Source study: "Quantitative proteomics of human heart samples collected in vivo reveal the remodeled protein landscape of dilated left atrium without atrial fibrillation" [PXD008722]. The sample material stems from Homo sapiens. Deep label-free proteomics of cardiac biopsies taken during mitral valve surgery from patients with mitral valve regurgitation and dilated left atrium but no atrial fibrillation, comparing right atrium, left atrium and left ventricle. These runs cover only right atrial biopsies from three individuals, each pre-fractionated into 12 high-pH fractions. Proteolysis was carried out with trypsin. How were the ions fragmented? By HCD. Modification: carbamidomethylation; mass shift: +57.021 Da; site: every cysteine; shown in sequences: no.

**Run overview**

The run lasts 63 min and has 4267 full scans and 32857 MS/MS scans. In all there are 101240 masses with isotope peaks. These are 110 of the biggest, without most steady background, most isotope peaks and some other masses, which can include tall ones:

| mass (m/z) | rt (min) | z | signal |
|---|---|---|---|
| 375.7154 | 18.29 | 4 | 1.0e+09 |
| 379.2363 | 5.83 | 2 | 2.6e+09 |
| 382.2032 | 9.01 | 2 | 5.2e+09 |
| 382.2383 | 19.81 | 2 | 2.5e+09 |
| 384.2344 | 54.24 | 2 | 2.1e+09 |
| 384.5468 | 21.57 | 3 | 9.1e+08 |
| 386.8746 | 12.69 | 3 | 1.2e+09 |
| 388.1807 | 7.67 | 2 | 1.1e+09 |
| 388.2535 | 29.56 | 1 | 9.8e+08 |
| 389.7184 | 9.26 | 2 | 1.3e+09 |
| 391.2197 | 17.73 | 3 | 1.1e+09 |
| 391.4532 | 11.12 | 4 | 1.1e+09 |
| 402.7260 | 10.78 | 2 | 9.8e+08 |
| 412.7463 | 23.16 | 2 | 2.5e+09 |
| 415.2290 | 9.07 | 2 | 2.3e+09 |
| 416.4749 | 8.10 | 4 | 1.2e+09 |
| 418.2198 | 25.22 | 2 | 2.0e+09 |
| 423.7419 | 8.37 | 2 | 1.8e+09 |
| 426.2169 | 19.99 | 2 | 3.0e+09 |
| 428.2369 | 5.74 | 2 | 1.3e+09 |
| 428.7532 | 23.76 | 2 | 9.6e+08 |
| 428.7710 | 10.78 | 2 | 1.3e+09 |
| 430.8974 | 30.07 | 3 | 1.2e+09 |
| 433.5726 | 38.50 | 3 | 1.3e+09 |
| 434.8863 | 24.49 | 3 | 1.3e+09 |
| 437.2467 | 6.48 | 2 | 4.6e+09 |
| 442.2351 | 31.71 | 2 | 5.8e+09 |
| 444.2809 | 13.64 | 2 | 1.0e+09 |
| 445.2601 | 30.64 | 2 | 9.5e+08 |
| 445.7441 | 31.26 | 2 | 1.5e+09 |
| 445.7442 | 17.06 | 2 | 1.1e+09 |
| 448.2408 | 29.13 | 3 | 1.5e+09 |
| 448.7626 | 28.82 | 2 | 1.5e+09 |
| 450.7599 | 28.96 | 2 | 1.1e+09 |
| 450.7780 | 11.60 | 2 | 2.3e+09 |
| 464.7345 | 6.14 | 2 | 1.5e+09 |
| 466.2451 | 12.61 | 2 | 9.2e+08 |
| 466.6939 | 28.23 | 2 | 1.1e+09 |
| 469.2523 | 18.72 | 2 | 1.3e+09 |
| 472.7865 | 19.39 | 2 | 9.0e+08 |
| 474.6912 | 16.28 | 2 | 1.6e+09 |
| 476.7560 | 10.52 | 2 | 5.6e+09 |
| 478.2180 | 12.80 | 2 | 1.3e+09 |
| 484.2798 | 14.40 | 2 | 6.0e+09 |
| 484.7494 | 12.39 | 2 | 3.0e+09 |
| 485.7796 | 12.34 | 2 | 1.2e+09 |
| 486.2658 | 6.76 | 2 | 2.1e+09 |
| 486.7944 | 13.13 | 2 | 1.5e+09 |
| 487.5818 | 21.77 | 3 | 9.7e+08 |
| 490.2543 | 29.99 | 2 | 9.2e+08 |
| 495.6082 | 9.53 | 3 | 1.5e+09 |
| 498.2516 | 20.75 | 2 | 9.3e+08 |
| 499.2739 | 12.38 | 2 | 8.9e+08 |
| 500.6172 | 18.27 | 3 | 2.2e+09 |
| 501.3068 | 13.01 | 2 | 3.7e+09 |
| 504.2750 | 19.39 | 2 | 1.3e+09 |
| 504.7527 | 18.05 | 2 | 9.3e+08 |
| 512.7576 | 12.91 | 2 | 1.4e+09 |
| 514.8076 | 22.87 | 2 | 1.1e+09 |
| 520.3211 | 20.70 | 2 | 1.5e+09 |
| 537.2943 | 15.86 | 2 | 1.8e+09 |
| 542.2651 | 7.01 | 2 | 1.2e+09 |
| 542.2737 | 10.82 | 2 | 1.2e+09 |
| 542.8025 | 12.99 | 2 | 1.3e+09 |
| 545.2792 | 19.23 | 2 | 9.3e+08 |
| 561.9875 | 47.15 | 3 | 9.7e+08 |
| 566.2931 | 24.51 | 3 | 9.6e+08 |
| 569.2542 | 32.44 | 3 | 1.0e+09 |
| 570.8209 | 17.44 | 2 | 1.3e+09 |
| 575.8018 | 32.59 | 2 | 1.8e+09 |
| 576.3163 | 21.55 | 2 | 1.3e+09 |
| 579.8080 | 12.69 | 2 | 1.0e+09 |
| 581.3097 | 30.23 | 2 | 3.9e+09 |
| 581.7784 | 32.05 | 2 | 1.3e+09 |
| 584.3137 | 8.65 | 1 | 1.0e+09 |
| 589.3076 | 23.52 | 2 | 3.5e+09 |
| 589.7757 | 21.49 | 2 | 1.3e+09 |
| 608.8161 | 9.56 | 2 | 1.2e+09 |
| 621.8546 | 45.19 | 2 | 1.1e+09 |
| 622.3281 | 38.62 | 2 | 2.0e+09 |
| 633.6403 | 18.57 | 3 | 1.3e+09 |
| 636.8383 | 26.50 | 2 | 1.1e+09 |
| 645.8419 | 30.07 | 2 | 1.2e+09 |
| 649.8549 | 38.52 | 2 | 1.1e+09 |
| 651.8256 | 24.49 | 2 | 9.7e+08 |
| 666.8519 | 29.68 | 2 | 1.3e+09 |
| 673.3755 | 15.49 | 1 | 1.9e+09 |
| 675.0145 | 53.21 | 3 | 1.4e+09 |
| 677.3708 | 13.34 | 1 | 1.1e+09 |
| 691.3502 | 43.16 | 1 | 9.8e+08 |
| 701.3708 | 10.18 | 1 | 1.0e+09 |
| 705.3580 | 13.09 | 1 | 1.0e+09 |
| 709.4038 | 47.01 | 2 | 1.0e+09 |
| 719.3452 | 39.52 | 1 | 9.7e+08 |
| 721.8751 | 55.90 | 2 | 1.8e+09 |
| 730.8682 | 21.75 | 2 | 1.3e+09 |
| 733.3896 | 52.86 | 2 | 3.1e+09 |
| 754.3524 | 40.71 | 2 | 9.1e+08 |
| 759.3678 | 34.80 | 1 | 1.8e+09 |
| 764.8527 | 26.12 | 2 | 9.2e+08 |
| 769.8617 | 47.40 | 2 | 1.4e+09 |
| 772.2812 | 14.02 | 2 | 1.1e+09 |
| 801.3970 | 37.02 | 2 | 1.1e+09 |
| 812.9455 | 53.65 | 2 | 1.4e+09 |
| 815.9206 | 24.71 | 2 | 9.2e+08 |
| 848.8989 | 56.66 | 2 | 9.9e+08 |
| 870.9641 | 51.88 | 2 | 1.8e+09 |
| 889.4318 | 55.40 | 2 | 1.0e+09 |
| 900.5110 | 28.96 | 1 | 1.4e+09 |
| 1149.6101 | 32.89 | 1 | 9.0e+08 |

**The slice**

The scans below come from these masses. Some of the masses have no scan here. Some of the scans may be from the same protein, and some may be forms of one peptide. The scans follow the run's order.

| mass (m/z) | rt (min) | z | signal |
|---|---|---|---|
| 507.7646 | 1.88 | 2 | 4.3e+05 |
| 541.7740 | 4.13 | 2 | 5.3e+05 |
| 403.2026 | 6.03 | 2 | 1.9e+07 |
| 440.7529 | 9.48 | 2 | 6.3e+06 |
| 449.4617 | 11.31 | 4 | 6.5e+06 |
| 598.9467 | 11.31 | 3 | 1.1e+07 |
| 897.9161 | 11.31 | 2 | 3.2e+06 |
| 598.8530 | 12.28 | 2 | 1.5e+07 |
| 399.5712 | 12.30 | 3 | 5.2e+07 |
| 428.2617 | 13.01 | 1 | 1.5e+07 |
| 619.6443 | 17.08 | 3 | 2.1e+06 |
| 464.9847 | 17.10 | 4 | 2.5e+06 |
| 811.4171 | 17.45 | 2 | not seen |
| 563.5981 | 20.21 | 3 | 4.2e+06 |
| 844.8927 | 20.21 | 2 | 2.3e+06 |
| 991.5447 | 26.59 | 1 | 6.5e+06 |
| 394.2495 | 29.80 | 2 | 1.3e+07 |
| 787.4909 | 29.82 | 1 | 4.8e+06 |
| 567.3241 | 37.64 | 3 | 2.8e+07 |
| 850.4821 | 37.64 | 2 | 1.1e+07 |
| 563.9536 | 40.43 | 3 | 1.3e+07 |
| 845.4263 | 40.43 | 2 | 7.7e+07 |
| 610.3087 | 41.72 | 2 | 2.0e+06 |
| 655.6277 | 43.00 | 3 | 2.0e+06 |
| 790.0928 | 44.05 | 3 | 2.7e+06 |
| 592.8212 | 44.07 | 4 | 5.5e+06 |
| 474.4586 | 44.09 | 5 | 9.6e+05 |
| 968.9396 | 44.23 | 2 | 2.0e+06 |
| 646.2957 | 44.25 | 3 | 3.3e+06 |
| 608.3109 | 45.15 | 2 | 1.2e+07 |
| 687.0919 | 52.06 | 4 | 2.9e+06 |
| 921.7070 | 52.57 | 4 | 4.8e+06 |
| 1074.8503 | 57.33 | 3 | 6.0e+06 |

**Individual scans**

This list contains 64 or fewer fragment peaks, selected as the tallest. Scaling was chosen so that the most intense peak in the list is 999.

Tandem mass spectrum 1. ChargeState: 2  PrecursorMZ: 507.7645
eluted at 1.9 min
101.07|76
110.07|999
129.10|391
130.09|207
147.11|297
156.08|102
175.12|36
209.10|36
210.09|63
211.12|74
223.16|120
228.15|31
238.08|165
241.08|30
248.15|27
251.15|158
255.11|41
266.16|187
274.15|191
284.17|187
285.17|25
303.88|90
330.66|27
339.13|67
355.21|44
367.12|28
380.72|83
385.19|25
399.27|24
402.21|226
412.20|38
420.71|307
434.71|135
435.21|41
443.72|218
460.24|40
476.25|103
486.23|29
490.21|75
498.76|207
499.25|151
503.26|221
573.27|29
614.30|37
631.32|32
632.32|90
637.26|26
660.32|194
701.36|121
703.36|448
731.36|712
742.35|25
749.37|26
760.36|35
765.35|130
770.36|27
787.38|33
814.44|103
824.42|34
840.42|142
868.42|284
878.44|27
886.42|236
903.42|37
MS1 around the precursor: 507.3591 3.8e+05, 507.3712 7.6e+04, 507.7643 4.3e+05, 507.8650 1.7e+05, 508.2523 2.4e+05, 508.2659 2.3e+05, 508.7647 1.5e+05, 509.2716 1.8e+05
Fragment assignments: 147.11 is y1 +K; 284.17 is y2 +H; 355.21 is y3 +A; 787.38 is y6 +W(+3.99)NQ; 228.15 is b2 +AR; 660.32 is b5 +W(+3.99)NQ; 330.66 is b5^2+; 731.36 is b6 +A; 868.42 is b7 +H; 434.71 is b7^2+; 129.10 is y1-H2O; 130.09 is y1-NH3; 266.16 is y2-H2O; 770.36 is y6-NH3; 211.12 is b2-NH3; 632.32 is a5; 703.36 is a6; 840.42 is a7; 498.76 is prec-H2O^2+; 499.25 is prec-NH3^2+; 209.10 is internal AH; 101.07 is imm(Q); 110.07 is imm(H)
Candidate: ARW(+3.99)NQAHK
Confidence: 85%

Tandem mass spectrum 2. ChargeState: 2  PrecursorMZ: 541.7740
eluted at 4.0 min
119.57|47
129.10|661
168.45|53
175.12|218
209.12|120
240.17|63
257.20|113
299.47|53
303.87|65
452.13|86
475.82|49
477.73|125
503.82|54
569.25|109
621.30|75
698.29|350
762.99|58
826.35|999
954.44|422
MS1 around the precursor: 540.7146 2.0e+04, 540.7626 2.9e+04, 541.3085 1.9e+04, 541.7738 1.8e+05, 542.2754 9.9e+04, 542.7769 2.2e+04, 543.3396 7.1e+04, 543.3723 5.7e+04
Fragment assignments: 175.12 is y1 +R; 569.25 is y4 +SFC; 698.29 is y5 +E; 826.35 is y6 +Q; 954.44 is y7 +K; 477.73 is y7^2+; 257.20 is b2 +KK; 240.17 is b2-NH3
Candidate: KKQESFCR
Confidence: 99%

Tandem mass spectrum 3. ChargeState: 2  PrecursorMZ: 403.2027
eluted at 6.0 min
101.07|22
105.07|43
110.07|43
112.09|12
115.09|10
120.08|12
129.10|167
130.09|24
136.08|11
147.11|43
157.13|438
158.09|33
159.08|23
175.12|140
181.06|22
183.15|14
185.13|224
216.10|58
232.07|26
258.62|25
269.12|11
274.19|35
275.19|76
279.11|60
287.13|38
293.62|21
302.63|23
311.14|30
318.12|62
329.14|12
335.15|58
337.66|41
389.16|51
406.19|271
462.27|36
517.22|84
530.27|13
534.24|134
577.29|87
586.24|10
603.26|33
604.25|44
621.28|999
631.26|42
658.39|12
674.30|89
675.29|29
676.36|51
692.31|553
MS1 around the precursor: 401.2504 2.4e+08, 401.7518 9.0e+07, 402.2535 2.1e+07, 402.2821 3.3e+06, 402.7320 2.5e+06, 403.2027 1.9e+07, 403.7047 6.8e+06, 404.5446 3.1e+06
Fragment assignments: 175.12 is y1 +R; 335.15 is y2 +C; 406.19 is y3 +A; 534.24 is y4 +Q; 621.28 is y5 +S; 311.14 is y5^2+; 692.31 is y6 +A; 185.13 is b2 +LA; 158.09 is y1-NH3; 318.12 is y2-NH3; 389.16 is y3-NH3; 517.22 is y4-NH3; 603.26 is y5-H2O; 604.25 is y5-NH3; 302.63 is y5-NH3^2+; 674.30 is y6-H2O; 675.29 is y6-NH3; 337.66 is y6-H2O^2+; 157.13 is a2; 159.08 is internal AS; 216.10 is internal SQ; 232.07 is internal AC; 269.12 is internal ASQ-H2O; 287.13 is internal ASQ; 101.07 is imm(Q); 112.09 is imm(R-NH3)
Candidate: LASQACR
Confidence: 99%

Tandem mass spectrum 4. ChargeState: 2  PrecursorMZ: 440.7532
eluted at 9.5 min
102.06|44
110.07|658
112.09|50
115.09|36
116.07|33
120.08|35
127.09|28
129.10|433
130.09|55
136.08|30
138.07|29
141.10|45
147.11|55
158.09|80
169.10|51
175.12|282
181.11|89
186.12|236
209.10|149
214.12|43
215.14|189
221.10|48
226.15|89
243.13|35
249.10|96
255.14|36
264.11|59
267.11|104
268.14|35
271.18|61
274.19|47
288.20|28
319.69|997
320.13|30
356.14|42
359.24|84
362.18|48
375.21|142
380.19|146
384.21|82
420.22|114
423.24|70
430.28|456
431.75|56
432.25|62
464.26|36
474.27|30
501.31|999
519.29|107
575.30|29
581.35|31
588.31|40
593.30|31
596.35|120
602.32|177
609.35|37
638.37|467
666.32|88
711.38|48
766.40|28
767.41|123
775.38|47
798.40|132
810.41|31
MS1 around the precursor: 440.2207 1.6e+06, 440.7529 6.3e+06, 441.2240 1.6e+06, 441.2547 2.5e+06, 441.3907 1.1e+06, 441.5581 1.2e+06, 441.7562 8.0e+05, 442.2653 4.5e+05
Fragment assignments: 175.12 is y1 +R; 288.20 is y2 +L; 359.24 is y3 +A; 430.28 is y4 +A; 501.31 is y5 +A; 638.37 is y6 +H; 319.69 is y6^2+; 767.41 is y7 +E; 384.21 is y7^2+; 243.13 is b2 +LE; 380.19 is b3 +H; 593.30 is b6 +AAA; 158.09 is y1-NH3; 271.18 is y2-NH3; 375.21 is y7-H2O^2+; 362.18 is b3-H2O; 215.14 is a2; 181.11 is internal HA-CO; 209.10 is internal HA; 214.12 is internal AAA; 249.10 is internal EH-H2O; 267.11 is internal EH; 102.06 is imm(E); 110.07 is imm(H); 112.09 is imm(R-NH3)
Candidate: LEHAAALR
Confidence: 99%

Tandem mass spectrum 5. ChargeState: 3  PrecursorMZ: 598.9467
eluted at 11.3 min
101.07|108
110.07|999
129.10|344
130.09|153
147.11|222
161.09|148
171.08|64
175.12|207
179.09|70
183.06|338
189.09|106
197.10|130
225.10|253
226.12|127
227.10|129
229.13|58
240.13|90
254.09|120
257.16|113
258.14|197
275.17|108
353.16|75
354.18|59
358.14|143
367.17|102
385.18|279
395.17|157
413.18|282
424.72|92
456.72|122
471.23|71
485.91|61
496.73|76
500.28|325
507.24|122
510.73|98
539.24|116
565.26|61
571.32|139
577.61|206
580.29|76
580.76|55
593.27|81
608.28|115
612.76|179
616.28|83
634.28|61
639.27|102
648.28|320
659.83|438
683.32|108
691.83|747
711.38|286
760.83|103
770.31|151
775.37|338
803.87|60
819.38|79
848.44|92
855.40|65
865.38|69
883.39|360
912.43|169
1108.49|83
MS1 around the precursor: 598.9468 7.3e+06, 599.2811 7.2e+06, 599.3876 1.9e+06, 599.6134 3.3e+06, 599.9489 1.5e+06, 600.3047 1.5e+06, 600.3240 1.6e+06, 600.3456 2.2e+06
Fragment assignments: 147.11 is y1 +K; 275.17 is y2 +Q; 500.28 is y4 +PQ; 571.32 is y5 +A; 775.37 is y7 +GM(+15.99); 912.43 is y8 +H; 456.72 is y8^2+; 691.83 is y12^2+; 507.24 is y13^3+ +H; 803.87 is y14^2+ +S; 565.26 is y15^3+ +S; 189.09 is b2 +TS; 413.18 is b4 +SH; 639.27 is b6 +PE; 770.31 is b7 +M; 883.39 is b8 +L; 510.73 is b9^2+ +H; 539.24 is b10^2+ +G; 612.76 is b11^2+ +M(+15.99); 648.28 is b12^2+ +A; 760.83 is b14^2+ +PQ; 129.10 is y1-H2O; 130.09 is y1-NH3; 257.16 is y2-H2O; 258.14 is y2-NH3; 711.38 is y7-CH4SO; 848.44 is y8-CH4SO; 424.72 is y8-CH4SO^2+; 659.83 is y12-CH4SO^2+; 683.32 is y12-NH3^2+; 171.08 is b2-H2O; 395.17 is b4-H2O; 865.38 is b8-H2O; 161.09 is a2; 385.18 is a4; 855.40 is a8; 577.61 is prec-CH4SO^3+; 593.27 is prec-NH3^3+; 197.10 is internal SH-CO; 225.10 is internal SH; 226.12 is internal PQ; 227.10 is internal PE; 358.14 is internal PEM; 471.23 is internal PEML; 608.28 is internal PEMLH; 101.07 is imm(Q); 110.07 is imm(H)
Candidate: TSSHPEMLHGM(+15.99)APQQK
Confidence: 99%

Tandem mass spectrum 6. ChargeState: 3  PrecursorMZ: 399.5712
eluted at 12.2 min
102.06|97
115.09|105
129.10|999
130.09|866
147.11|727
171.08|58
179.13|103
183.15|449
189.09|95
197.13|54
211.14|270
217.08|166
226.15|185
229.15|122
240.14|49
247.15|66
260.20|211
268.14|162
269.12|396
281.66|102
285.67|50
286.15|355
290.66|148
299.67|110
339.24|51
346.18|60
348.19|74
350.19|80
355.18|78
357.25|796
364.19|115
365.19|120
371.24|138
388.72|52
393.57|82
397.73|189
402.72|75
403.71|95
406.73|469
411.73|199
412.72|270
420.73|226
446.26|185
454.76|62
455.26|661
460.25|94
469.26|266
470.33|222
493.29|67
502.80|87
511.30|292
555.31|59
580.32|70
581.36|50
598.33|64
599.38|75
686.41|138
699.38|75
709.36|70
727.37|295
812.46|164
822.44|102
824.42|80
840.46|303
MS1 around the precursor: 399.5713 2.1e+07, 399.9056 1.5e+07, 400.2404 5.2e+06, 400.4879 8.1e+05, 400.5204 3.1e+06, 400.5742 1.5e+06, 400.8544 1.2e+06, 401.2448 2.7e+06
Fragment assignments: 147.11 is y1 +K; 260.20 is y2 +L; 357.25 is y3 +P; 179.13 is y3^2+; 470.33 is y4 +L; 599.38 is y5 +E; 686.41 is y6 +S; 286.15 is b2 +ER; 511.30 is b4 +PK; 598.33 is b5 +S; 299.67 is b5^2+; 727.37 is b6 +E; 364.19 is b6^2+; 840.46 is b7 +L; 420.73 is b7^2+; 469.26 is b8^2+ +P; 129.10 is y1-H2O; 130.09 is y1-NH3; 339.24 is y3-H2O; 581.36 is y5-H2O; 268.14 is b2-H2O; 269.12 is b2-NH3; 365.19 is b3-H2O; 493.29 is b4-H2O; 247.15 is b4-H2O^2+; 580.32 is b5-H2O; 290.66 is b5-H2O^2+; 709.36 is b6-H2O; 355.18 is b6-H2O^2+; 822.44 is b7-H2O; 411.73 is b7-H2O^2+; 460.25 is b8-H2O^2+; 102.06 is a1; 699.38 is a6; 812.46 is a7; 393.57 is prec-H2O^3+; 183.15 is internal LP-CO; 189.09 is internal SE-CO; 211.14 is internal LP; 217.08 is internal SE; 226.15 is internal PK; 555.31 is internal PKSEL
Candidate: ERPKSELPLK
Confidence: 99%

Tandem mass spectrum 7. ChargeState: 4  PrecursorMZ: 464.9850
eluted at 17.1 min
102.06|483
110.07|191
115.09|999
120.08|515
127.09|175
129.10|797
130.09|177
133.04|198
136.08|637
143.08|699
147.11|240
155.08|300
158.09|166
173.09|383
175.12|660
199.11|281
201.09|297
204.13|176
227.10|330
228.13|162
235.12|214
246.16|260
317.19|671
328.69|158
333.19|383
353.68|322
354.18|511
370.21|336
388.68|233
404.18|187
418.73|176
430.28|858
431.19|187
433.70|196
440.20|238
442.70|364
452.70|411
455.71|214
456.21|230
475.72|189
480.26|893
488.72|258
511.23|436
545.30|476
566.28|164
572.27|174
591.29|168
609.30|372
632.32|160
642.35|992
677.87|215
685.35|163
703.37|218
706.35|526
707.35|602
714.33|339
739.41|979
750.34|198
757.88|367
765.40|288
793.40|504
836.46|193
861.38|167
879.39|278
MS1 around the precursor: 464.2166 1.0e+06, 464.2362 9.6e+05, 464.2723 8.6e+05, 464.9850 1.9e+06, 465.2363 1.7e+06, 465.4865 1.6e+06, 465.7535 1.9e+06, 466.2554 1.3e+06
Fragment assignments: 175.12 is y1 +R; 246.16 is y2 +A; 317.19 is y3 +A; 430.28 is y4 +L; 545.30 is y5 +D; 642.35 is y6 +P; 739.41 is y7 +P; 370.21 is y7^2+; 836.46 is y8 +P; 418.73 is y8^2+; 677.87 is y13^2+; 757.88 is y14^2+ +C; 793.40 is y15^2+ +A; 143.08 is b2 +AA; 511.23 is b10^2+; 714.33 is b14^2+; 158.09 is y1-NH3; 115.09 is a2; 127.09 is internal GP-CO; 155.08 is internal GP; 173.09 is internal AE-CO; 201.09 is internal AE; 235.12 is internal PH; 102.06 is imm(E); 110.07 is imm(H); 133.04 is imm(C(cam))
Candidate: AAEACARPHGPPPDLAAR
Confidence: 99%

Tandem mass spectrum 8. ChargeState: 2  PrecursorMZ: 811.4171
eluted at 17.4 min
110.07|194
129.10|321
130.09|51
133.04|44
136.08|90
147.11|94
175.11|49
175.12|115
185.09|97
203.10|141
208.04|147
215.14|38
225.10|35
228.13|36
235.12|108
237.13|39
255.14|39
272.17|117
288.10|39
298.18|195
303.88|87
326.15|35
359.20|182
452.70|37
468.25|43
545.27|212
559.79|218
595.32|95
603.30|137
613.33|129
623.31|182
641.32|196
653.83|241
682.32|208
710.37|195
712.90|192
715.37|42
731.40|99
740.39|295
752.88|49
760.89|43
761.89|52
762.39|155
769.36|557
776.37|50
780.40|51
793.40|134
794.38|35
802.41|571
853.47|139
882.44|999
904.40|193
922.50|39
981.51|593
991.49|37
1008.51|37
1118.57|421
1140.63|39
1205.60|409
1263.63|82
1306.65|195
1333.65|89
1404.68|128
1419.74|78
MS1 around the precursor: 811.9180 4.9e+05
Fragment assignments: 175.12 is y1 +R; 272.17 is y2 +P; 359.20 is y3 +S; 545.27 is y5 +GE; 682.32 is y6 +H; 769.36 is y7 +S; 882.44 is y8 +L; 981.51 is y9 +V; 1118.57 is y10 +H; 559.79 is y10^2+; 1205.60 is y11 +S; 603.30 is y11^2+; 1306.65 is y12 +T; 653.83 is y12^2+; 1419.74 is y13 +L; 710.37 is y13^2+; 760.89 is y14^2+ +T; 203.10 is b2 +TT; 641.32 is b6; 740.39 is b7 +V; 853.47 is b8 +L; 1263.63 is b12; 255.14 is y2-NH3; 185.09 is b2-H2O; 298.18 is b3-H2O; 623.31 is b6-H2O; 922.50 is b9-H2O; 175.11 is a2; 613.33 is a6; 802.41 is prec-H2O^2+; 215.14 is internal TL; 225.10 is internal SH; 237.13 is internal HV; 326.15 is internal TSH; 110.07 is imm(H)
Candidate: TTLTSHVLSHGESPR
Confidence: 99%

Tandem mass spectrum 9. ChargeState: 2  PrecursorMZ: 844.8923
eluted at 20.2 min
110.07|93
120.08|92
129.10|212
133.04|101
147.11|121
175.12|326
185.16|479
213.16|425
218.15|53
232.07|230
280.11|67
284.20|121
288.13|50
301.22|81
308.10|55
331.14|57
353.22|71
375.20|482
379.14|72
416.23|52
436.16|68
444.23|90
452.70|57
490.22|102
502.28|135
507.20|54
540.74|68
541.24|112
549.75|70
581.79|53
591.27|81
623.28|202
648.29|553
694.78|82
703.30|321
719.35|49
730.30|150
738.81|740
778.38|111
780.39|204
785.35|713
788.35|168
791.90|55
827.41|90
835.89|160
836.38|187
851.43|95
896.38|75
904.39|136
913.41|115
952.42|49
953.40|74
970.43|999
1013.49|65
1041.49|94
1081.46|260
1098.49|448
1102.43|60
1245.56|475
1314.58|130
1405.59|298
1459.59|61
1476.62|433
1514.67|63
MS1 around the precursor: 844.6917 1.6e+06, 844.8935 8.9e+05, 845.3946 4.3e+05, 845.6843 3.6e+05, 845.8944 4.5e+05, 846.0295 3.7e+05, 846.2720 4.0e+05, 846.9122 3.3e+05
Fragment assignments: 175.12 is y1 +R; 375.20 is y3 +AE; 490.22 is y4 +D; 591.27 is y5 +T; 648.29 is y6 +G; 785.35 is y7 +H; 913.41 is y8 +Q; 970.43 is y9 +G; 1098.49 is y10 +Q; 549.75 is y10^2+; 1245.56 is y11 +F; 623.28 is y11^2+; 1405.59 is y12 +C; 703.30 is y12^2+; 1476.62 is y13 +A; 738.81 is y13^2+; 788.35 is y14^2+ +V; 213.16 is b2 +LV; 284.20 is b3 +A; 444.23 is b4 +C; 719.35 is b6 +FQ; 1041.49 is b9 +GQH; 1314.58 is b12 +GTD; 1514.67 is b14 +AE; 896.38 is y8-NH3; 952.42 is y9-H2O; 953.40 is y9-NH3; 1081.46 is y10-NH3; 540.74 is y10-H2O^2+; 541.24 is y10-NH3^2+; 694.78 is y12-NH3^2+; 1459.59 is y13-NH3; 730.30 is y13-NH3^2+; 185.16 is a2; 416.23 is a4; 1013.49 is a9; 835.89 is prec-H2O^2+; 836.38 is prec-NH3^2+; 232.07 is internal AC; 280.11 is internal CF-CO; 308.10 is internal CF; 331.14 is internal VAC; 379.14 is internal ACF; 436.16 is internal CFQ; 507.20 is internal ACFQ; 110.07 is imm(H); 120.08 is imm(F); 133.04 is imm(C(cam))
Candidate: LVACFQGQHGTDAER
Confidence: 99%

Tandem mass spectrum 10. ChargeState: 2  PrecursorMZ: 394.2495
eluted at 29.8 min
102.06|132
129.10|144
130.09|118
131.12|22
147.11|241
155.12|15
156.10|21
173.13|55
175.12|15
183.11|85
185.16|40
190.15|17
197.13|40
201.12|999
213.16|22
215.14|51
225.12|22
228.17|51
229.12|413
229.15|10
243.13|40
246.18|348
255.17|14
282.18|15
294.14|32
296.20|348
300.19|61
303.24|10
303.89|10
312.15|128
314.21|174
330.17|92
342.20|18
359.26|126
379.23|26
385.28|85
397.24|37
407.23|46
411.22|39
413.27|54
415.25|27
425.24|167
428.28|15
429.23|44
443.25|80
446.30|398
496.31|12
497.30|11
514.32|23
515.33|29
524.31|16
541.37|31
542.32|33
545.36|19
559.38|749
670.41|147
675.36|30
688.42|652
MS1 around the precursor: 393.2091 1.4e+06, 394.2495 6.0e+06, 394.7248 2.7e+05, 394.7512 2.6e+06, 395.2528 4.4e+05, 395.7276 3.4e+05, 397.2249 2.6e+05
Fragment assignments: 147.11 is y1 +K; 246.18 is y2 +V; 359.26 is y3 +L; 446.30 is y4 +S; 559.38 is y5 +I; 688.42 is y6 +E; 229.12 is b2 +VE; 342.20 is b3 +I; 429.23 is b4 +S; 542.32 is b5 +L; 129.10 is y1-H2O; 130.09 is y1-NH3; 228.17 is y2-H2O; 229.15 is y2-NH3; 428.28 is y4-H2O; 215.14 is y4-NH3^2+; 541.37 is y5-H2O; 670.41 is y6-H2O; 411.22 is b4-H2O; 524.31 is b5-H2O; 201.12 is a2; 314.21 is a3; 514.32 is a5; 185.16 is internal LV-CO; 213.16 is internal LV; 225.12 is internal EI-H2O; 243.13 is internal EI; 282.18 is internal SLV-H2O; 300.19 is internal SLV; 312.15 is internal EIS-H2O; 330.17 is internal EIS; 413.27 is internal ISLV; 443.25 is internal EISL; 102.06 is imm(E)
Candidate: VEISLVK
Confidence: 99%

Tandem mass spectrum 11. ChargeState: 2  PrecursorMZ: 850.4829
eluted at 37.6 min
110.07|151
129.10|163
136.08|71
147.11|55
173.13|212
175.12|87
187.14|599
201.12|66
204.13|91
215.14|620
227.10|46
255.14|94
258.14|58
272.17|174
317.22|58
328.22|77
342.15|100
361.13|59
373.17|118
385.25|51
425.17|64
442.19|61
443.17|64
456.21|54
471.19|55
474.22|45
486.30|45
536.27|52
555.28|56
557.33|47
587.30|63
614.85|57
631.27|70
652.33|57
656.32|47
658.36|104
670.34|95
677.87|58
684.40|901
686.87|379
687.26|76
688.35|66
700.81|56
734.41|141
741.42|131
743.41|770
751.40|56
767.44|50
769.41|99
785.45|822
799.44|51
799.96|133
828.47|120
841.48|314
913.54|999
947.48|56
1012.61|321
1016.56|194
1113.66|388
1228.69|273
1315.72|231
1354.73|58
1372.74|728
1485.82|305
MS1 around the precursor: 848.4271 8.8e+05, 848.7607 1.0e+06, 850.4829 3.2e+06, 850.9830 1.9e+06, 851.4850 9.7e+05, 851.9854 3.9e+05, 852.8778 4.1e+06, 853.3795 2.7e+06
Fragment assignments: 175.12 is y1 +R; 272.17 is y2 +P; 486.30 is y4 +TL; 684.40 is y6 +PT; 785.45 is y7 +T; 913.54 is y8 +K; 1012.61 is y9 +V; 1113.66 is y10 +T; 557.33 is y10^2+; 1228.69 is y11 +D; 614.85 is y11^2+; 1372.74 is y13 +GS; 686.87 is y13^2+; 1485.82 is y14 +L; 743.41 is y14^2+; 799.96 is y15^2+ +L; 215.14 is b2 +TL; 328.22 is b3 +L; 587.30 is b6 +GSD; 688.35 is b7 +T; 1016.56 is b10 +VKT; 1315.72 is b13 +PTT; 658.36 is b13^2+; 255.14 is y2-NH3; 767.44 is y7-H2O; 1354.73 is y13-H2O; 677.87 is y13-H2O^2+; 734.41 is y14-H2O^2+; 670.34 is b7-H2O; 769.41 is b8-H2O; 187.14 is a2; 841.48 is prec-H2O^2+; 173.13 is internal TV-CO; 201.12 is internal TV; 258.14 is internal LGS; 361.13 is internal GSDT; 373.17 is internal LGSD
Candidate: TLLGSDTVKTPTTLPR
Confidence: 99%

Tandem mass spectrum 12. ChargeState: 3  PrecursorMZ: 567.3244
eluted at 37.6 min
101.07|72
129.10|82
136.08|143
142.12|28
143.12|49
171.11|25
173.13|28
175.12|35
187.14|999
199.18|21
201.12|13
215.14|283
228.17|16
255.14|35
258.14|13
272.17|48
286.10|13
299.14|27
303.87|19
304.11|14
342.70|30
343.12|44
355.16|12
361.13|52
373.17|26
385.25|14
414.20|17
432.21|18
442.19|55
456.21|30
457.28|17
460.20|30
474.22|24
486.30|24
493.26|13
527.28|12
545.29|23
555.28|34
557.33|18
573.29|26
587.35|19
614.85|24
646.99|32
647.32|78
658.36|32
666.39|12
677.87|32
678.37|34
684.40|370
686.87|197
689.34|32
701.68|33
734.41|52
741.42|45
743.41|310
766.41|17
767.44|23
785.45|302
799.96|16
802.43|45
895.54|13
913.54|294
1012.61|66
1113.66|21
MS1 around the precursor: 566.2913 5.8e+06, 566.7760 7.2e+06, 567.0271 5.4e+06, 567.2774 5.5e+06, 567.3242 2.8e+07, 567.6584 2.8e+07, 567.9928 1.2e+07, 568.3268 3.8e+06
The same neutral mass as scan 11, at another charge and at about the same time. The peaks in common include that scan's y8, y9, y10, y10^2+, y11^2+, y13^2+, y14^2+ and y15^2+.
Fragment assignments: 175.12 is y1 +R; 272.17 is y2 +P; 385.25 is y3 +L; 486.30 is y4 +T; 587.35 is y5 +T; 684.40 is y6 +P; 342.70 is y6^2+; 785.45 is y7 +T; 913.54 is y8 +K; 457.28 is y8^2+; 1012.61 is y9 +V; 1113.66 is y10 +T; 557.33 is y10^2+; 614.85 is y11^2+ +D; 686.87 is y13^2+ +GS; 743.41 is y14^2+ +L; 799.96 is y15^2+ +L; 215.14 is b2 +TL; 658.36 is b13^2+; 255.14 is y2-NH3; 666.39 is y6-H2O; 767.44 is y7-H2O; 895.54 is y8-H2O; 677.87 is y13-H2O^2+; 734.41 is y14-H2O^2+; 187.14 is a2; 143.12 is internal LG-CO; 171.11 is internal LG; 173.13 is internal TV-CO; 201.12 is internal TV; 228.17 is internal VK; 258.14 is internal LGS; 286.10 is internal SDT-H2O; 304.11 is internal SDT; 361.13 is internal GSDT; 373.17 is internal LGSD; 678.37 is y13-H2O^2+ isotope
Candidate: TLLGSDTVKTPTTLPR
Confidence: 99%

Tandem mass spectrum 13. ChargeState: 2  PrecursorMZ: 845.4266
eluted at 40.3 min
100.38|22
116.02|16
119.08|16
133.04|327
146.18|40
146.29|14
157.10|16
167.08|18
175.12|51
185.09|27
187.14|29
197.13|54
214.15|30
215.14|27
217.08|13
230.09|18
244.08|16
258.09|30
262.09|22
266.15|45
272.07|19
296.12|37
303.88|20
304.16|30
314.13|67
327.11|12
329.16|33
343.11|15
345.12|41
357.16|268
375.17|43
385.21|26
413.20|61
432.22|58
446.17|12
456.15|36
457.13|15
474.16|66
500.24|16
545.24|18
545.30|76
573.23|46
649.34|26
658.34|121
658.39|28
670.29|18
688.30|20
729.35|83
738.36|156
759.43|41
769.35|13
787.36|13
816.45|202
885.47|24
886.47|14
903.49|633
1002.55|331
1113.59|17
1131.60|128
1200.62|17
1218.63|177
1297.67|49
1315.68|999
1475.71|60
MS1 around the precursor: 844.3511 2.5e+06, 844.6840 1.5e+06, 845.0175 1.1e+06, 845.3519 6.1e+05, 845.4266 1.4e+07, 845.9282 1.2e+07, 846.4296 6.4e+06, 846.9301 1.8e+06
Fragment assignments: 175.12 is y1 +R; 304.16 is y2 +E; 432.22 is y3 +Q; 545.30 is y4 +L; 658.39 is y5 +I; 759.43 is y6 +T; 816.45 is y7 +G; 903.49 is y8 +S; 1002.55 is y9 +V; 1131.60 is y10 +E; 1218.63 is y11 +S; 1315.68 is y12 +P; 658.34 is y12^2+; 1475.71 is y13 +C; 738.36 is y13^2+; 215.14 is b2 +LT; 375.17 is b3 +C; 688.30 is b6 +PSE; 787.36 is b7 +V; 885.47 is y8-H2O; 886.47 is y8-NH3; 1113.59 is y10-H2O; 1200.62 is y11-H2O; 1297.67 is y12-H2O; 649.34 is y12-H2O^2+; 729.35 is y13-H2O^2+; 197.13 is b2-H2O; 357.16 is b3-H2O; 670.29 is b6-H2O; 769.35 is b7-H2O; 187.14 is a2; 157.10 is internal PS-CO; 167.08 is internal PS-H2O; 185.09 is internal PS; 217.08 is internal SE; 230.09 is internal CP-CO; 244.08 is internal TC-H2O; 258.09 is internal CP; 262.09 is internal TC; 296.12 is internal PSE-H2O; 314.13 is internal PSE; 327.11 is internal CPS-H2O; 345.12 is internal CPS; 413.20 is internal PSEV; 446.17 is internal TCPS; 474.16 is internal CPSE; 500.24 is internal PSEVS; 133.04 is imm(C(cam))
Candidate: LTCPSEVSGTILQER
Confidence: 99%

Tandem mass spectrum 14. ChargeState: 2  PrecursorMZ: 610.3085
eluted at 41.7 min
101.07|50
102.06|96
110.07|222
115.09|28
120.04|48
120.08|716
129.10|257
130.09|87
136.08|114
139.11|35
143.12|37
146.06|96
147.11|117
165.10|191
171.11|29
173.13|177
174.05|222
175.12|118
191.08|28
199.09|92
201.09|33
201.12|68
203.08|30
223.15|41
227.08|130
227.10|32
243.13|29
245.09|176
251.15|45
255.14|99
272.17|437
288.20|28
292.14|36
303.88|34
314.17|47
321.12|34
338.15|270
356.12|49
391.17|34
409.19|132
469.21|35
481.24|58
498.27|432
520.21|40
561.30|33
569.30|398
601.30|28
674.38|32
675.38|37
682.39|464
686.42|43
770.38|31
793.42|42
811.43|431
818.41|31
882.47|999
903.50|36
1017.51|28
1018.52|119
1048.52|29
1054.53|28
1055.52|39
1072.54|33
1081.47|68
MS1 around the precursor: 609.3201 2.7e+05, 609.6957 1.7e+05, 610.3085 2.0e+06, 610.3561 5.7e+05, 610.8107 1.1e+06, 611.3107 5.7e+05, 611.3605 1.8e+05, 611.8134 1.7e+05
Fragment assignments: 175.12 is y1 +R; 272.17 is y2 +P; 498.27 is y4 +PE; 569.30 is y5 +A; 682.39 is y6 +L; 811.43 is y7 +E; 882.47 is y8 +A; 1072.54 is y9 +W(+3.99); 338.15 is b2 +FW(+3.99); 409.19 is b3 +A; 255.14 is y2-NH3; 481.24 is y4-NH3; 793.42 is y7-H2O; 1054.53 is y9-H2O; 1055.52 is y9-NH3; 391.17 is b3-H2O; 520.21 is b4-H2O; 601.30 is prec-H2O^2+; 201.09 is internal AE; 227.10 is internal PE; 243.13 is internal EL; 314.17 is internal AEL; 102.06 is imm(E); 120.08 is imm(F)
Candidate: FW(+3.99)AELAPEPR
Confidence: 90%

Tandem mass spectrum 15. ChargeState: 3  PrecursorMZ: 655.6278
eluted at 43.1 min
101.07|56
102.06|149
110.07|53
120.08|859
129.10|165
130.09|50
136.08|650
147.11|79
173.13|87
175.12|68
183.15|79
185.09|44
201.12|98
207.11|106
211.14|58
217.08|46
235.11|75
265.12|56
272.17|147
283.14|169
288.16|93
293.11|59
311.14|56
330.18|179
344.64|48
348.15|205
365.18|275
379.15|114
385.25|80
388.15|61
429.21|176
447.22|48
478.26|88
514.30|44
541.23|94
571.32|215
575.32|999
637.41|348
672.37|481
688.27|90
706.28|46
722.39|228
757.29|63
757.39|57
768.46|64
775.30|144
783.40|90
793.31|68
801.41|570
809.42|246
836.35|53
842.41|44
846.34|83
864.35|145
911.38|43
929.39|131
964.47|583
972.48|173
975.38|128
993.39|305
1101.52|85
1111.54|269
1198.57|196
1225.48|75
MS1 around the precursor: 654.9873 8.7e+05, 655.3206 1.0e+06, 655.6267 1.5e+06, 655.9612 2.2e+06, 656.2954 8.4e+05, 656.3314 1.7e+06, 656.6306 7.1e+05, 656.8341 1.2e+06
Fragment assignments: 147.11 is y1 +K; 365.18 is y2 +W(+31.99); 478.26 is y3 +I; 575.32 is y4 +P; 288.16 is y4^2+; 722.39 is y5 +F; 809.42 is y6 +S; 972.48 is y7 +Y; 1101.52 is y8 +E; 706.28 is b6; 793.31 is b7 +S; 864.35 is b8 +A; 993.39 is b9 +E; 129.10 is y1-H2O; 130.09 is y1-NH3; 348.15 is y2-NH3; 541.23 is b5-H2O; 688.27 is b6-H2O; 344.64 is b6-H2O^2+; 775.30 is b7-H2O; 388.15 is b7-H2O^2+; 846.34 is b8-H2O; 929.39 is b9-CH4SO; 975.38 is b9-H2O; 1225.48 is b11-H2O; 102.06 is a1; 836.35 is a8; 183.15 is internal PI-CO; 207.11 is internal SF-CO; 211.14 is internal PI; 217.08 is internal TD; 235.11 is internal SF; 265.12 is internal EY-CO; 293.11 is internal EY; 429.21 is internal PIW(+31.99); 120.08 is imm(F); 136.08 is imm(Y)
Candidate: ETDRGM(+15.99)SAEYSFPIW(+31.99)K
Confidence: 90%

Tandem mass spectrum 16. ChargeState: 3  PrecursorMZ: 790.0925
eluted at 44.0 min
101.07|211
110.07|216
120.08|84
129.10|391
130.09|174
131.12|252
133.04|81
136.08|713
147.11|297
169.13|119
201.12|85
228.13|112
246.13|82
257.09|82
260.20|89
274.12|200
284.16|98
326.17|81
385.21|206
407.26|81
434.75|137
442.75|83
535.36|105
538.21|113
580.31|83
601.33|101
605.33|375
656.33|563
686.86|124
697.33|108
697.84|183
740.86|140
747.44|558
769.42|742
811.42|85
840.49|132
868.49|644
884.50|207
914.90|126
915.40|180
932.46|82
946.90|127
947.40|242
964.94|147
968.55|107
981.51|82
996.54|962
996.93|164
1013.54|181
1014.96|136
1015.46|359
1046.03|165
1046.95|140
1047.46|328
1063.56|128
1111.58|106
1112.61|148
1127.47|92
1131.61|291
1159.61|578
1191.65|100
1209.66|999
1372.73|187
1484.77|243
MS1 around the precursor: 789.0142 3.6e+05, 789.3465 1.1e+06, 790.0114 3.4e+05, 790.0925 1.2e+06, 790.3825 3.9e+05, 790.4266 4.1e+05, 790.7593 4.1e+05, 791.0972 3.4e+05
Fragment assignments: 147.11 is y1 +K; 260.20 is y2 +L; 407.26 is y3 +F; 535.36 is y4 +K; 747.44 is y6 +PD; 884.50 is y7 +H; 442.75 is y7^2+; 1013.54 is y8 +E; 1112.61 is y9 +V; 1209.66 is y10 +P; 605.33 is y10^2+; 1372.73 is y11 +Y; 686.86 is y11^2+; 656.33 is b5; 769.42 is b6 +L; 385.21 is b6^2+; 868.49 is b7 +V; 434.75 is b7^2+; 996.54 is b8 +Q; 1159.61 is b9 +Y; 580.31 is b9^2+; 1484.77 is b12 +PVE; 811.42 is b13^2+ +H; 981.51 is b16^2+ +PDK; 1111.58 is b18^2+ +FL; 129.10 is y1-H2O; 130.09 is y1-NH3; 1191.65 is y10-H2O; 1046.03 is b17-H2O^2+; 840.49 is a7; 968.55 is a8; 1131.61 is a9; 228.13 is internal VQ; 326.17 is internal PVE; 601.33 is internal PDKFL; 101.07 is imm(Q); 110.07 is imm(H); 120.08 is imm(F); 136.08 is imm(Y)
Candidate: RELQELVQYPVEHPDKFLK
Confidence: 99%

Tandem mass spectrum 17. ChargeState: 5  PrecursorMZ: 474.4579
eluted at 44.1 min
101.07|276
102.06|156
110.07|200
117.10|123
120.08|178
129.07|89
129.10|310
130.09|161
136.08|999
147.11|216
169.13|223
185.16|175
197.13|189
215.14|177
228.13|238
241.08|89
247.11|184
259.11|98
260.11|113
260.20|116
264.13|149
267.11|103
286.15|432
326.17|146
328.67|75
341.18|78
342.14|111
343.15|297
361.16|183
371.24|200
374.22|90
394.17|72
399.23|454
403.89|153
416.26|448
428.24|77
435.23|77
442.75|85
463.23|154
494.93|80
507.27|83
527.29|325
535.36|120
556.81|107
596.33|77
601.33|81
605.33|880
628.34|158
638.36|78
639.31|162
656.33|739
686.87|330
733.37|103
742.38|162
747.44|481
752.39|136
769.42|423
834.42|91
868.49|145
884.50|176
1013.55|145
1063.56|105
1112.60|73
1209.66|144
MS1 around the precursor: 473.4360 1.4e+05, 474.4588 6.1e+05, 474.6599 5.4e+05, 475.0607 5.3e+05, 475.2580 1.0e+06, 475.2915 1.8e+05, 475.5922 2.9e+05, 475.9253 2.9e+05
The same neutral mass as scan 16, at another charge and at about the same time. Recurring here: scan 16's y6, y7, y7^2+, y8, y9, y10, y10^2+ and y11^2+.
Fragment assignments: 147.11 is y1 +K; 260.20 is y2 +L; 535.36 is y4 +KF; 747.44 is y6 +PD; 374.22 is y6^2+; 884.50 is y7 +H; 442.75 is y7^2+; 1013.55 is y8 +E; 507.27 is y8^2+; 1112.60 is y9 +V; 556.81 is y9^2+; 1209.66 is y10 +P; 605.33 is y10^2+; 403.89 is y10^3+; 686.87 is y11^2+ +Y; 286.15 is b2 +RE; 399.23 is b3 +L; 527.29 is b4 +Q; 656.33 is b5 +E; 328.67 is b5^2+; 769.42 is b6 +L; 868.49 is b7 +V; 129.10 is y1-H2O; 130.09 is y1-NH3; 596.33 is y10-H2O^2+; 742.38 is y12-NH3^2+; 639.31 is b5-NH3; 752.39 is b6-NH3; 371.24 is a3; 628.34 is a5; 169.13 is internal PV-CO; 197.13 is internal PV; 228.13 is internal VQ; 267.11 is internal EH; 326.17 is internal PVE; 341.18 is internal PDK; 463.23 is internal PVEH; 601.33 is internal PDKFL; 101.07 is imm(Q); 102.06 is imm(E); 110.07 is imm(H); 120.08 is imm(F); 136.08 is imm(Y)
Candidate: RELQELVQYPVEHPDKFLK
Confidence: 99%

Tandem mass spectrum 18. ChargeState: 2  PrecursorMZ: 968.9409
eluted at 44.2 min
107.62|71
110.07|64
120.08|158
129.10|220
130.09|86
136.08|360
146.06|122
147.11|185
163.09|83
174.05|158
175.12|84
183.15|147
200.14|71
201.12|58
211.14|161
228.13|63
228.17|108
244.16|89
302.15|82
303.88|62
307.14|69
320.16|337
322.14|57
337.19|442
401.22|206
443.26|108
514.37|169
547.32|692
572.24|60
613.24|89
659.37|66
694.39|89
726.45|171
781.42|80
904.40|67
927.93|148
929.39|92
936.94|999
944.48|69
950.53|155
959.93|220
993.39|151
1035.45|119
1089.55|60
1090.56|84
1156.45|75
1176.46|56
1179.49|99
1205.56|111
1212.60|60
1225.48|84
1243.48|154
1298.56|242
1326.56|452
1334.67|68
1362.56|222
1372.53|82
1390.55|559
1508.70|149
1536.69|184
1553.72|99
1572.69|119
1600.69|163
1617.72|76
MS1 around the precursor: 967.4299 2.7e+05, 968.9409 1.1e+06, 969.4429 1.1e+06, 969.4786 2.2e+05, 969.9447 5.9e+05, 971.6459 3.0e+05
Fragment assignments: 147.11 is y1 +K; 337.19 is y2 +W(+3.99); 547.32 is y4 +PI; 694.39 is y5 +F; 781.42 is y6 +S; 944.48 is y7 +Y; 993.39 is b9; 1156.45 is b10 +Y; 1243.48 is b11 +S; 1390.55 is b12 +F; 1600.69 is b14 +PI; 129.10 is y1-H2O; 130.09 is y1-NH3; 320.16 is y2-NH3; 929.39 is b9-CH4SO; 1179.49 is b11-CH4SO; 1225.48 is b11-H2O; 613.24 is b11-H2O^2+; 1326.56 is b12-CH4SO; 1372.53 is b12-H2O; 1536.69 is b14-CH4SO; 1362.56 is a12; 1572.69 is a14; 936.94 is prec-CH4SO^2+; 959.93 is prec-H2O^2+; 183.15 is internal PI-CO; 211.14 is internal PI; 401.22 is internal PIW(+3.99); 120.08 is imm(F); 136.08 is imm(Y)
Candidate: ETDRGM(+15.99)SAEYSFPIW(+3.99)K
Confidence: 40%

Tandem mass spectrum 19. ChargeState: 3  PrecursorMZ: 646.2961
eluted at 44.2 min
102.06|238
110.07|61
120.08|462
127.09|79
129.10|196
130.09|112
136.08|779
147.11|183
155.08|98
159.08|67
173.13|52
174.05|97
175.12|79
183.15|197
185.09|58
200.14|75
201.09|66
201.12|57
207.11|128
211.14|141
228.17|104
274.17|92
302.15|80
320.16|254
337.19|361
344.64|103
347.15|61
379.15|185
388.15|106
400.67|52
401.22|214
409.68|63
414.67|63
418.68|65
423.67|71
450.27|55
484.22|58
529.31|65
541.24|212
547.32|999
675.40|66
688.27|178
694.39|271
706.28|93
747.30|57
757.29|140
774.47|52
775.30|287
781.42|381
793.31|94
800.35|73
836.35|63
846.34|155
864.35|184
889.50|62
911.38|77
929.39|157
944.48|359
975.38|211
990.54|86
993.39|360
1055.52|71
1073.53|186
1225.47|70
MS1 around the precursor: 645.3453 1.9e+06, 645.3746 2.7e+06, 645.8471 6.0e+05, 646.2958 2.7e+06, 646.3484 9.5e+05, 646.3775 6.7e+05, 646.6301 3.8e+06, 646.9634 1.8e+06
Relative to scan 15, this peptide measures about 28.00 Da lighter. The peaks in common include scan 15's b6, b7, b8, b9 and y1. Shifted by that mass, divided by the ion's charge: that scan's y2 to 337.19, y3 to 450.27, y4 to 547.32, y4^2+ to 274.17, y5 to 694.39.
Fragment assignments: 147.11 is y1 +K; 337.19 is y2 +W(+3.99); 450.27 is y3 +I; 547.32 is y4 +P; 274.17 is y4^2+; 694.39 is y5 +F; 781.42 is y6 +S; 944.48 is y7 +Y; 1073.53 is y8 +E; 706.28 is b6; 793.31 is b7 +S; 864.35 is b8 +A; 993.39 is b9 +E; 129.10 is y1-H2O; 130.09 is y1-NH3; 320.16 is y2-NH3; 529.31 is y4-H2O; 1055.52 is y8-H2O; 484.22 is b4-H2O; 541.24 is b5-H2O; 688.27 is b6-H2O; 344.64 is b6-H2O^2+; 775.30 is b7-H2O; 388.15 is b7-H2O^2+; 800.35 is b8-CH4SO; 846.34 is b8-H2O; 423.67 is b8-H2O^2+; 929.39 is b9-CH4SO; 975.38 is b9-H2O; 1225.47 is b11-H2O; 102.06 is a1; 836.35 is a8; 159.08 is internal SA; 183.15 is internal PI-CO; 201.09 is internal AE; 211.14 is internal PI; 401.22 is internal PIW(+3.99); 120.08 is imm(F); 136.08 is imm(Y)
Candidate: ETDRGM(+15.99)SAEYSFPIW(+3.99)K
Confidence: 90%

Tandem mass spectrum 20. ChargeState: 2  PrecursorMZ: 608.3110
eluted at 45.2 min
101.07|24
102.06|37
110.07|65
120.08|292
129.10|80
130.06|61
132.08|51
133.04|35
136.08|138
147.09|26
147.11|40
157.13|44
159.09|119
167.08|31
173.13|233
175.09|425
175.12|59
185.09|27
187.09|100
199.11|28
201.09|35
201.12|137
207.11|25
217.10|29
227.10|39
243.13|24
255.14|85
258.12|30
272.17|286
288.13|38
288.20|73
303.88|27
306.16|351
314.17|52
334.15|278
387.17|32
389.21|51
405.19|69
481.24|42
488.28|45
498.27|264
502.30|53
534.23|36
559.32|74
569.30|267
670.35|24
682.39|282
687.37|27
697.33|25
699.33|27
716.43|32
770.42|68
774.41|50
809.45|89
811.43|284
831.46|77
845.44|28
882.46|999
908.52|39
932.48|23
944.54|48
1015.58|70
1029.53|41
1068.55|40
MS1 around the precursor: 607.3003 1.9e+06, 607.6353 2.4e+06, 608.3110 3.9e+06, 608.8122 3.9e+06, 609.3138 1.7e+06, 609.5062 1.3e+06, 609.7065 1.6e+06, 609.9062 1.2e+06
Relative to scan 14, this peptide measures about 3.99 Da lighter. Recurring here: scan 14's y1, y2, y4, y5, y6, y7 and y8. Shifted by that mass: that scan's b2 to 334.15, b3 to 405.19, y9 to 1068.55.
Fragment assignments: 175.12 is y1 +R; 272.17 is y2 +P; 498.27 is y4 +PE; 569.30 is y5 +A; 682.39 is y6 +L; 811.43 is y7 +E; 882.46 is y8 +A; 1068.55 is y9 +W; 334.15 is b2 +FW; 405.19 is b3 +A; 534.23 is b4 +E; 255.14 is y2-NH3; 481.24 is y4-NH3; 306.16 is a2; 199.11 is internal PE-CO; 201.09 is internal AE; 227.10 is internal PE; 243.13 is internal EL; 258.12 is internal WA; 314.17 is internal AEL; 387.17 is internal WAE; 102.06 is imm(E); 120.08 is imm(F); 159.09 is imm(W)
Candidate: FWAELAPEPR
Confidence: 99%

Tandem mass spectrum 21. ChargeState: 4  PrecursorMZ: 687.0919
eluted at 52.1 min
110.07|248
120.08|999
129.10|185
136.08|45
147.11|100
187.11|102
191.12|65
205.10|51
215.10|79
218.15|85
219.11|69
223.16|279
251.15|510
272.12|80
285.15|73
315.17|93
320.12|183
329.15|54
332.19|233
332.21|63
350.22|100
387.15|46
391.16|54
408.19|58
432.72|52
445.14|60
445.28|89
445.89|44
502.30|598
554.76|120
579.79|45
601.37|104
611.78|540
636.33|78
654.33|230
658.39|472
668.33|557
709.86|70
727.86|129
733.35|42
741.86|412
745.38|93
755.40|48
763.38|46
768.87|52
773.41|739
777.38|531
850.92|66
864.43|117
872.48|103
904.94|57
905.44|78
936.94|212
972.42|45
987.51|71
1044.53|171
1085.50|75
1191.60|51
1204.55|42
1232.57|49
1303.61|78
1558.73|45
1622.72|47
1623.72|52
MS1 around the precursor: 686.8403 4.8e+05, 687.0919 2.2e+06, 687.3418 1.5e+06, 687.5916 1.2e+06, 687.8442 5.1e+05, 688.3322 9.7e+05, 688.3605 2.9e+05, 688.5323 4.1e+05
Fragment assignments: none
Candidate: unassigned

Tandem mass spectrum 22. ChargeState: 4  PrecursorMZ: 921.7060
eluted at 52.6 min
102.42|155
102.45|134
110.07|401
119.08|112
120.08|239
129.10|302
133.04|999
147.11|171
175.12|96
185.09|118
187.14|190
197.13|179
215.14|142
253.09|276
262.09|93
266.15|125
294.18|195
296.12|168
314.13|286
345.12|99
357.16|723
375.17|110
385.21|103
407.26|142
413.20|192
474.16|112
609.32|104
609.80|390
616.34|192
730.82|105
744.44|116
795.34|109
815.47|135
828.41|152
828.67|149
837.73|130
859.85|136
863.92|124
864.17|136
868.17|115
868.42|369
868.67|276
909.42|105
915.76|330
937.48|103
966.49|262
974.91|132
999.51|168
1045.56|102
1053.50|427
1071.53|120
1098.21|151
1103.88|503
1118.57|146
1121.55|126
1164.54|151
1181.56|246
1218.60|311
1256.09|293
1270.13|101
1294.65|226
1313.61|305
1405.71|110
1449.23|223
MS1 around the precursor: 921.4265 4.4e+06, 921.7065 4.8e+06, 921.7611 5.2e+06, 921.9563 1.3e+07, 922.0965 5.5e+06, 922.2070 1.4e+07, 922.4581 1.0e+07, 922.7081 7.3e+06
Fragment assignments: 147.11 is y1 +K; 294.18 is y2 +F; 407.26 is y3 +L; 609.32 is y5 +SD; 1053.50 is y9; 1181.56 is y10 +Q; 1294.65 is y11 +L; 1270.13 is y21^2+; 1405.71 is y24^2+ +GTI; 937.48 is y24^3+; 1449.23 is y25^2+ +S; 966.49 is y25^3+; 999.51 is y26^3+ +V; 1071.53 is y28^3+ +SE; 1103.88 is y29^3+ +P; 868.17 is y30^4+ +C; 215.14 is b2 +LT; 375.17 is b3 +C; 129.10 is y1-H2O; 1164.54 is y10-NH3; 197.13 is b2-H2O; 357.16 is b3-H2O; 187.14 is a2; 296.12 is internal PSE-H2O; 314.13 is internal PSE; 345.12 is internal CPS; 413.20 is internal PSEV; 474.16 is internal CPSE; 120.08 is imm(F); 133.04 is imm(C(cam)); 868.42 is y30^4+ isotope; 868.67 is y30^4+ 2nd isotope
Candidate: LTCPSEVSGTILQEREFEANKLQGMQQSDLFK
Confidence: 90%
Likely interfering peptide: HDCDLLREQYEEETEAKAELQR, charge 3, m/z 921.43; its peaks: 175.12 is y1; 253.09 is b2; 616.34 is y5; 744.44 is y6; 815.47 is y7; 1045.56 is y9

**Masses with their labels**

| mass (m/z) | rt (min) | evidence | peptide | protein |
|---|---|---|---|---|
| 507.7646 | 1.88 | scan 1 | ARW(+3.99)NQAHK | ARHGAP17 |
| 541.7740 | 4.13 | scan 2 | KKQESFCR | GRIPAP1 |
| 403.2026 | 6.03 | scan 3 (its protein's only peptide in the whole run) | LASQACR | F12 (rests on one peptide) |
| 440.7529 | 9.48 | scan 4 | LEHAAALR | GRIPAP1 |
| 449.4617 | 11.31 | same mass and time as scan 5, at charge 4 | TSSHPEMLHGM(+15.99)APQQK | MLIP |
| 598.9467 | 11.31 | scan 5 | TSSHPEMLHGM(+15.99)APQQK | MLIP |
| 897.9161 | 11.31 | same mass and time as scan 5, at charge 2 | TSSHPEMLHGM(+15.99)APQQK | MLIP |
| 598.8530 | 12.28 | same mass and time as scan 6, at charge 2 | ERPKSELPLK | ITGB1BP2 |
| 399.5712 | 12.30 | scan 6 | ERPKSELPLK | ITGB1BP2 |
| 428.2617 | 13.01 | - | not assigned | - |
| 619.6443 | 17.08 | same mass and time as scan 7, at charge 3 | AAEACARPHGPPPDLAAR | UAP1L1 |
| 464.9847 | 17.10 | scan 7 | AAEACARPHGPPPDLAAR | UAP1L1 |
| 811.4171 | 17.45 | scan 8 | TTLTSHVLSHGESPR | MLIP |
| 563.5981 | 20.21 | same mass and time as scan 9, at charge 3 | LVACFQGQHGTDAER | ARHGAP17 |
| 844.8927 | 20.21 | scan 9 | LVACFQGQHGTDAER | ARHGAP17 |
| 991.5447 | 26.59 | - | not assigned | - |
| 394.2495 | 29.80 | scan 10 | VEISLVK | ITGB1BP2 |
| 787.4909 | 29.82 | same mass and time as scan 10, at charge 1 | VEISLVK | ITGB1BP2 |
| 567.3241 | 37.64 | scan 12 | TLLGSDTVKTPTTLPR | MLIP |
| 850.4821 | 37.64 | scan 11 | TLLGSDTVKTPTTLPR | MLIP |
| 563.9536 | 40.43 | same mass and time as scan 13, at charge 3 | LTCPSEVSGTILQER | MLIP |
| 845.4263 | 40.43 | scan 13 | LTCPSEVSGTILQER | MLIP |
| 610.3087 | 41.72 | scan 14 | FW(+3.99)AELAPEPR | UAP1L1 |
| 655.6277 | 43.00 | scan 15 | ETDRGM(+15.99)SAEYSFPIW(+31.99)K | SAMM50 |
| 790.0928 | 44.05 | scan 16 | RELQELVQYPVEHPDKFLK | VCP |
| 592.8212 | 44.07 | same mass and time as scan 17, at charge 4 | RELQELVQYPVEHPDKFLK | VCP |
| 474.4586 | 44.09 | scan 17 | RELQELVQYPVEHPDKFLK | VCP |
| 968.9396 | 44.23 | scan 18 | ETDRGM(+15.99)SAEYSFPIW(+3.99)K (only a guess) | SAMM50, if the peptide is right |
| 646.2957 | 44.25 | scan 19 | ETDRGM(+15.99)SAEYSFPIW(+3.99)K | SAMM50 |
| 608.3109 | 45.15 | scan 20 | FWAELAPEPR | UAP1L1 |
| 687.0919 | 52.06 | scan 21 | not assigned | - |
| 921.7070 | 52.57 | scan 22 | LTCPSEVSGTILQEREFEANKLQGMQQSDLFK | MLIP |
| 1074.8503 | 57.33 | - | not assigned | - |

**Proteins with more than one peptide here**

- Scans 1 and 9: 2 peptides of Rho GTPase-activating protein 17 (ARHGAP17, Q68EM7). These scans cover residues 50-64 and 153-160 of its 881 residues.
- Scans 2 and 4: 2 peptides of GRIP1-associated protein 1 (GRIPAP1, Q4V328). These scans cover residues 237-244 and 304-311 of its 841 residues.
- Scans 5, 8, 11, 12, 13 and 22: 5 peptides of Muscular LMNA-interacting protein (MLIP, Q5VWP3). These scans cover residues 106-137, 197-212, 330-344 and 825-840 of its 993 residues.
- Scans 6 and 10: 2 peptides of Integrin beta-1-binding protein 2 (ITGB1BP2, Q9UKP3). These scans cover residues 103-112 and 288-294 of its 347 residues.
- Scans 7, 14 and 20: 2 peptides of UDP-N-acetylhexosamine pyrophosphorylase-like protein 1 (UAP1L1, Q3KQV9). These scans cover residues 22-31 and 53-70 of its 507 residues.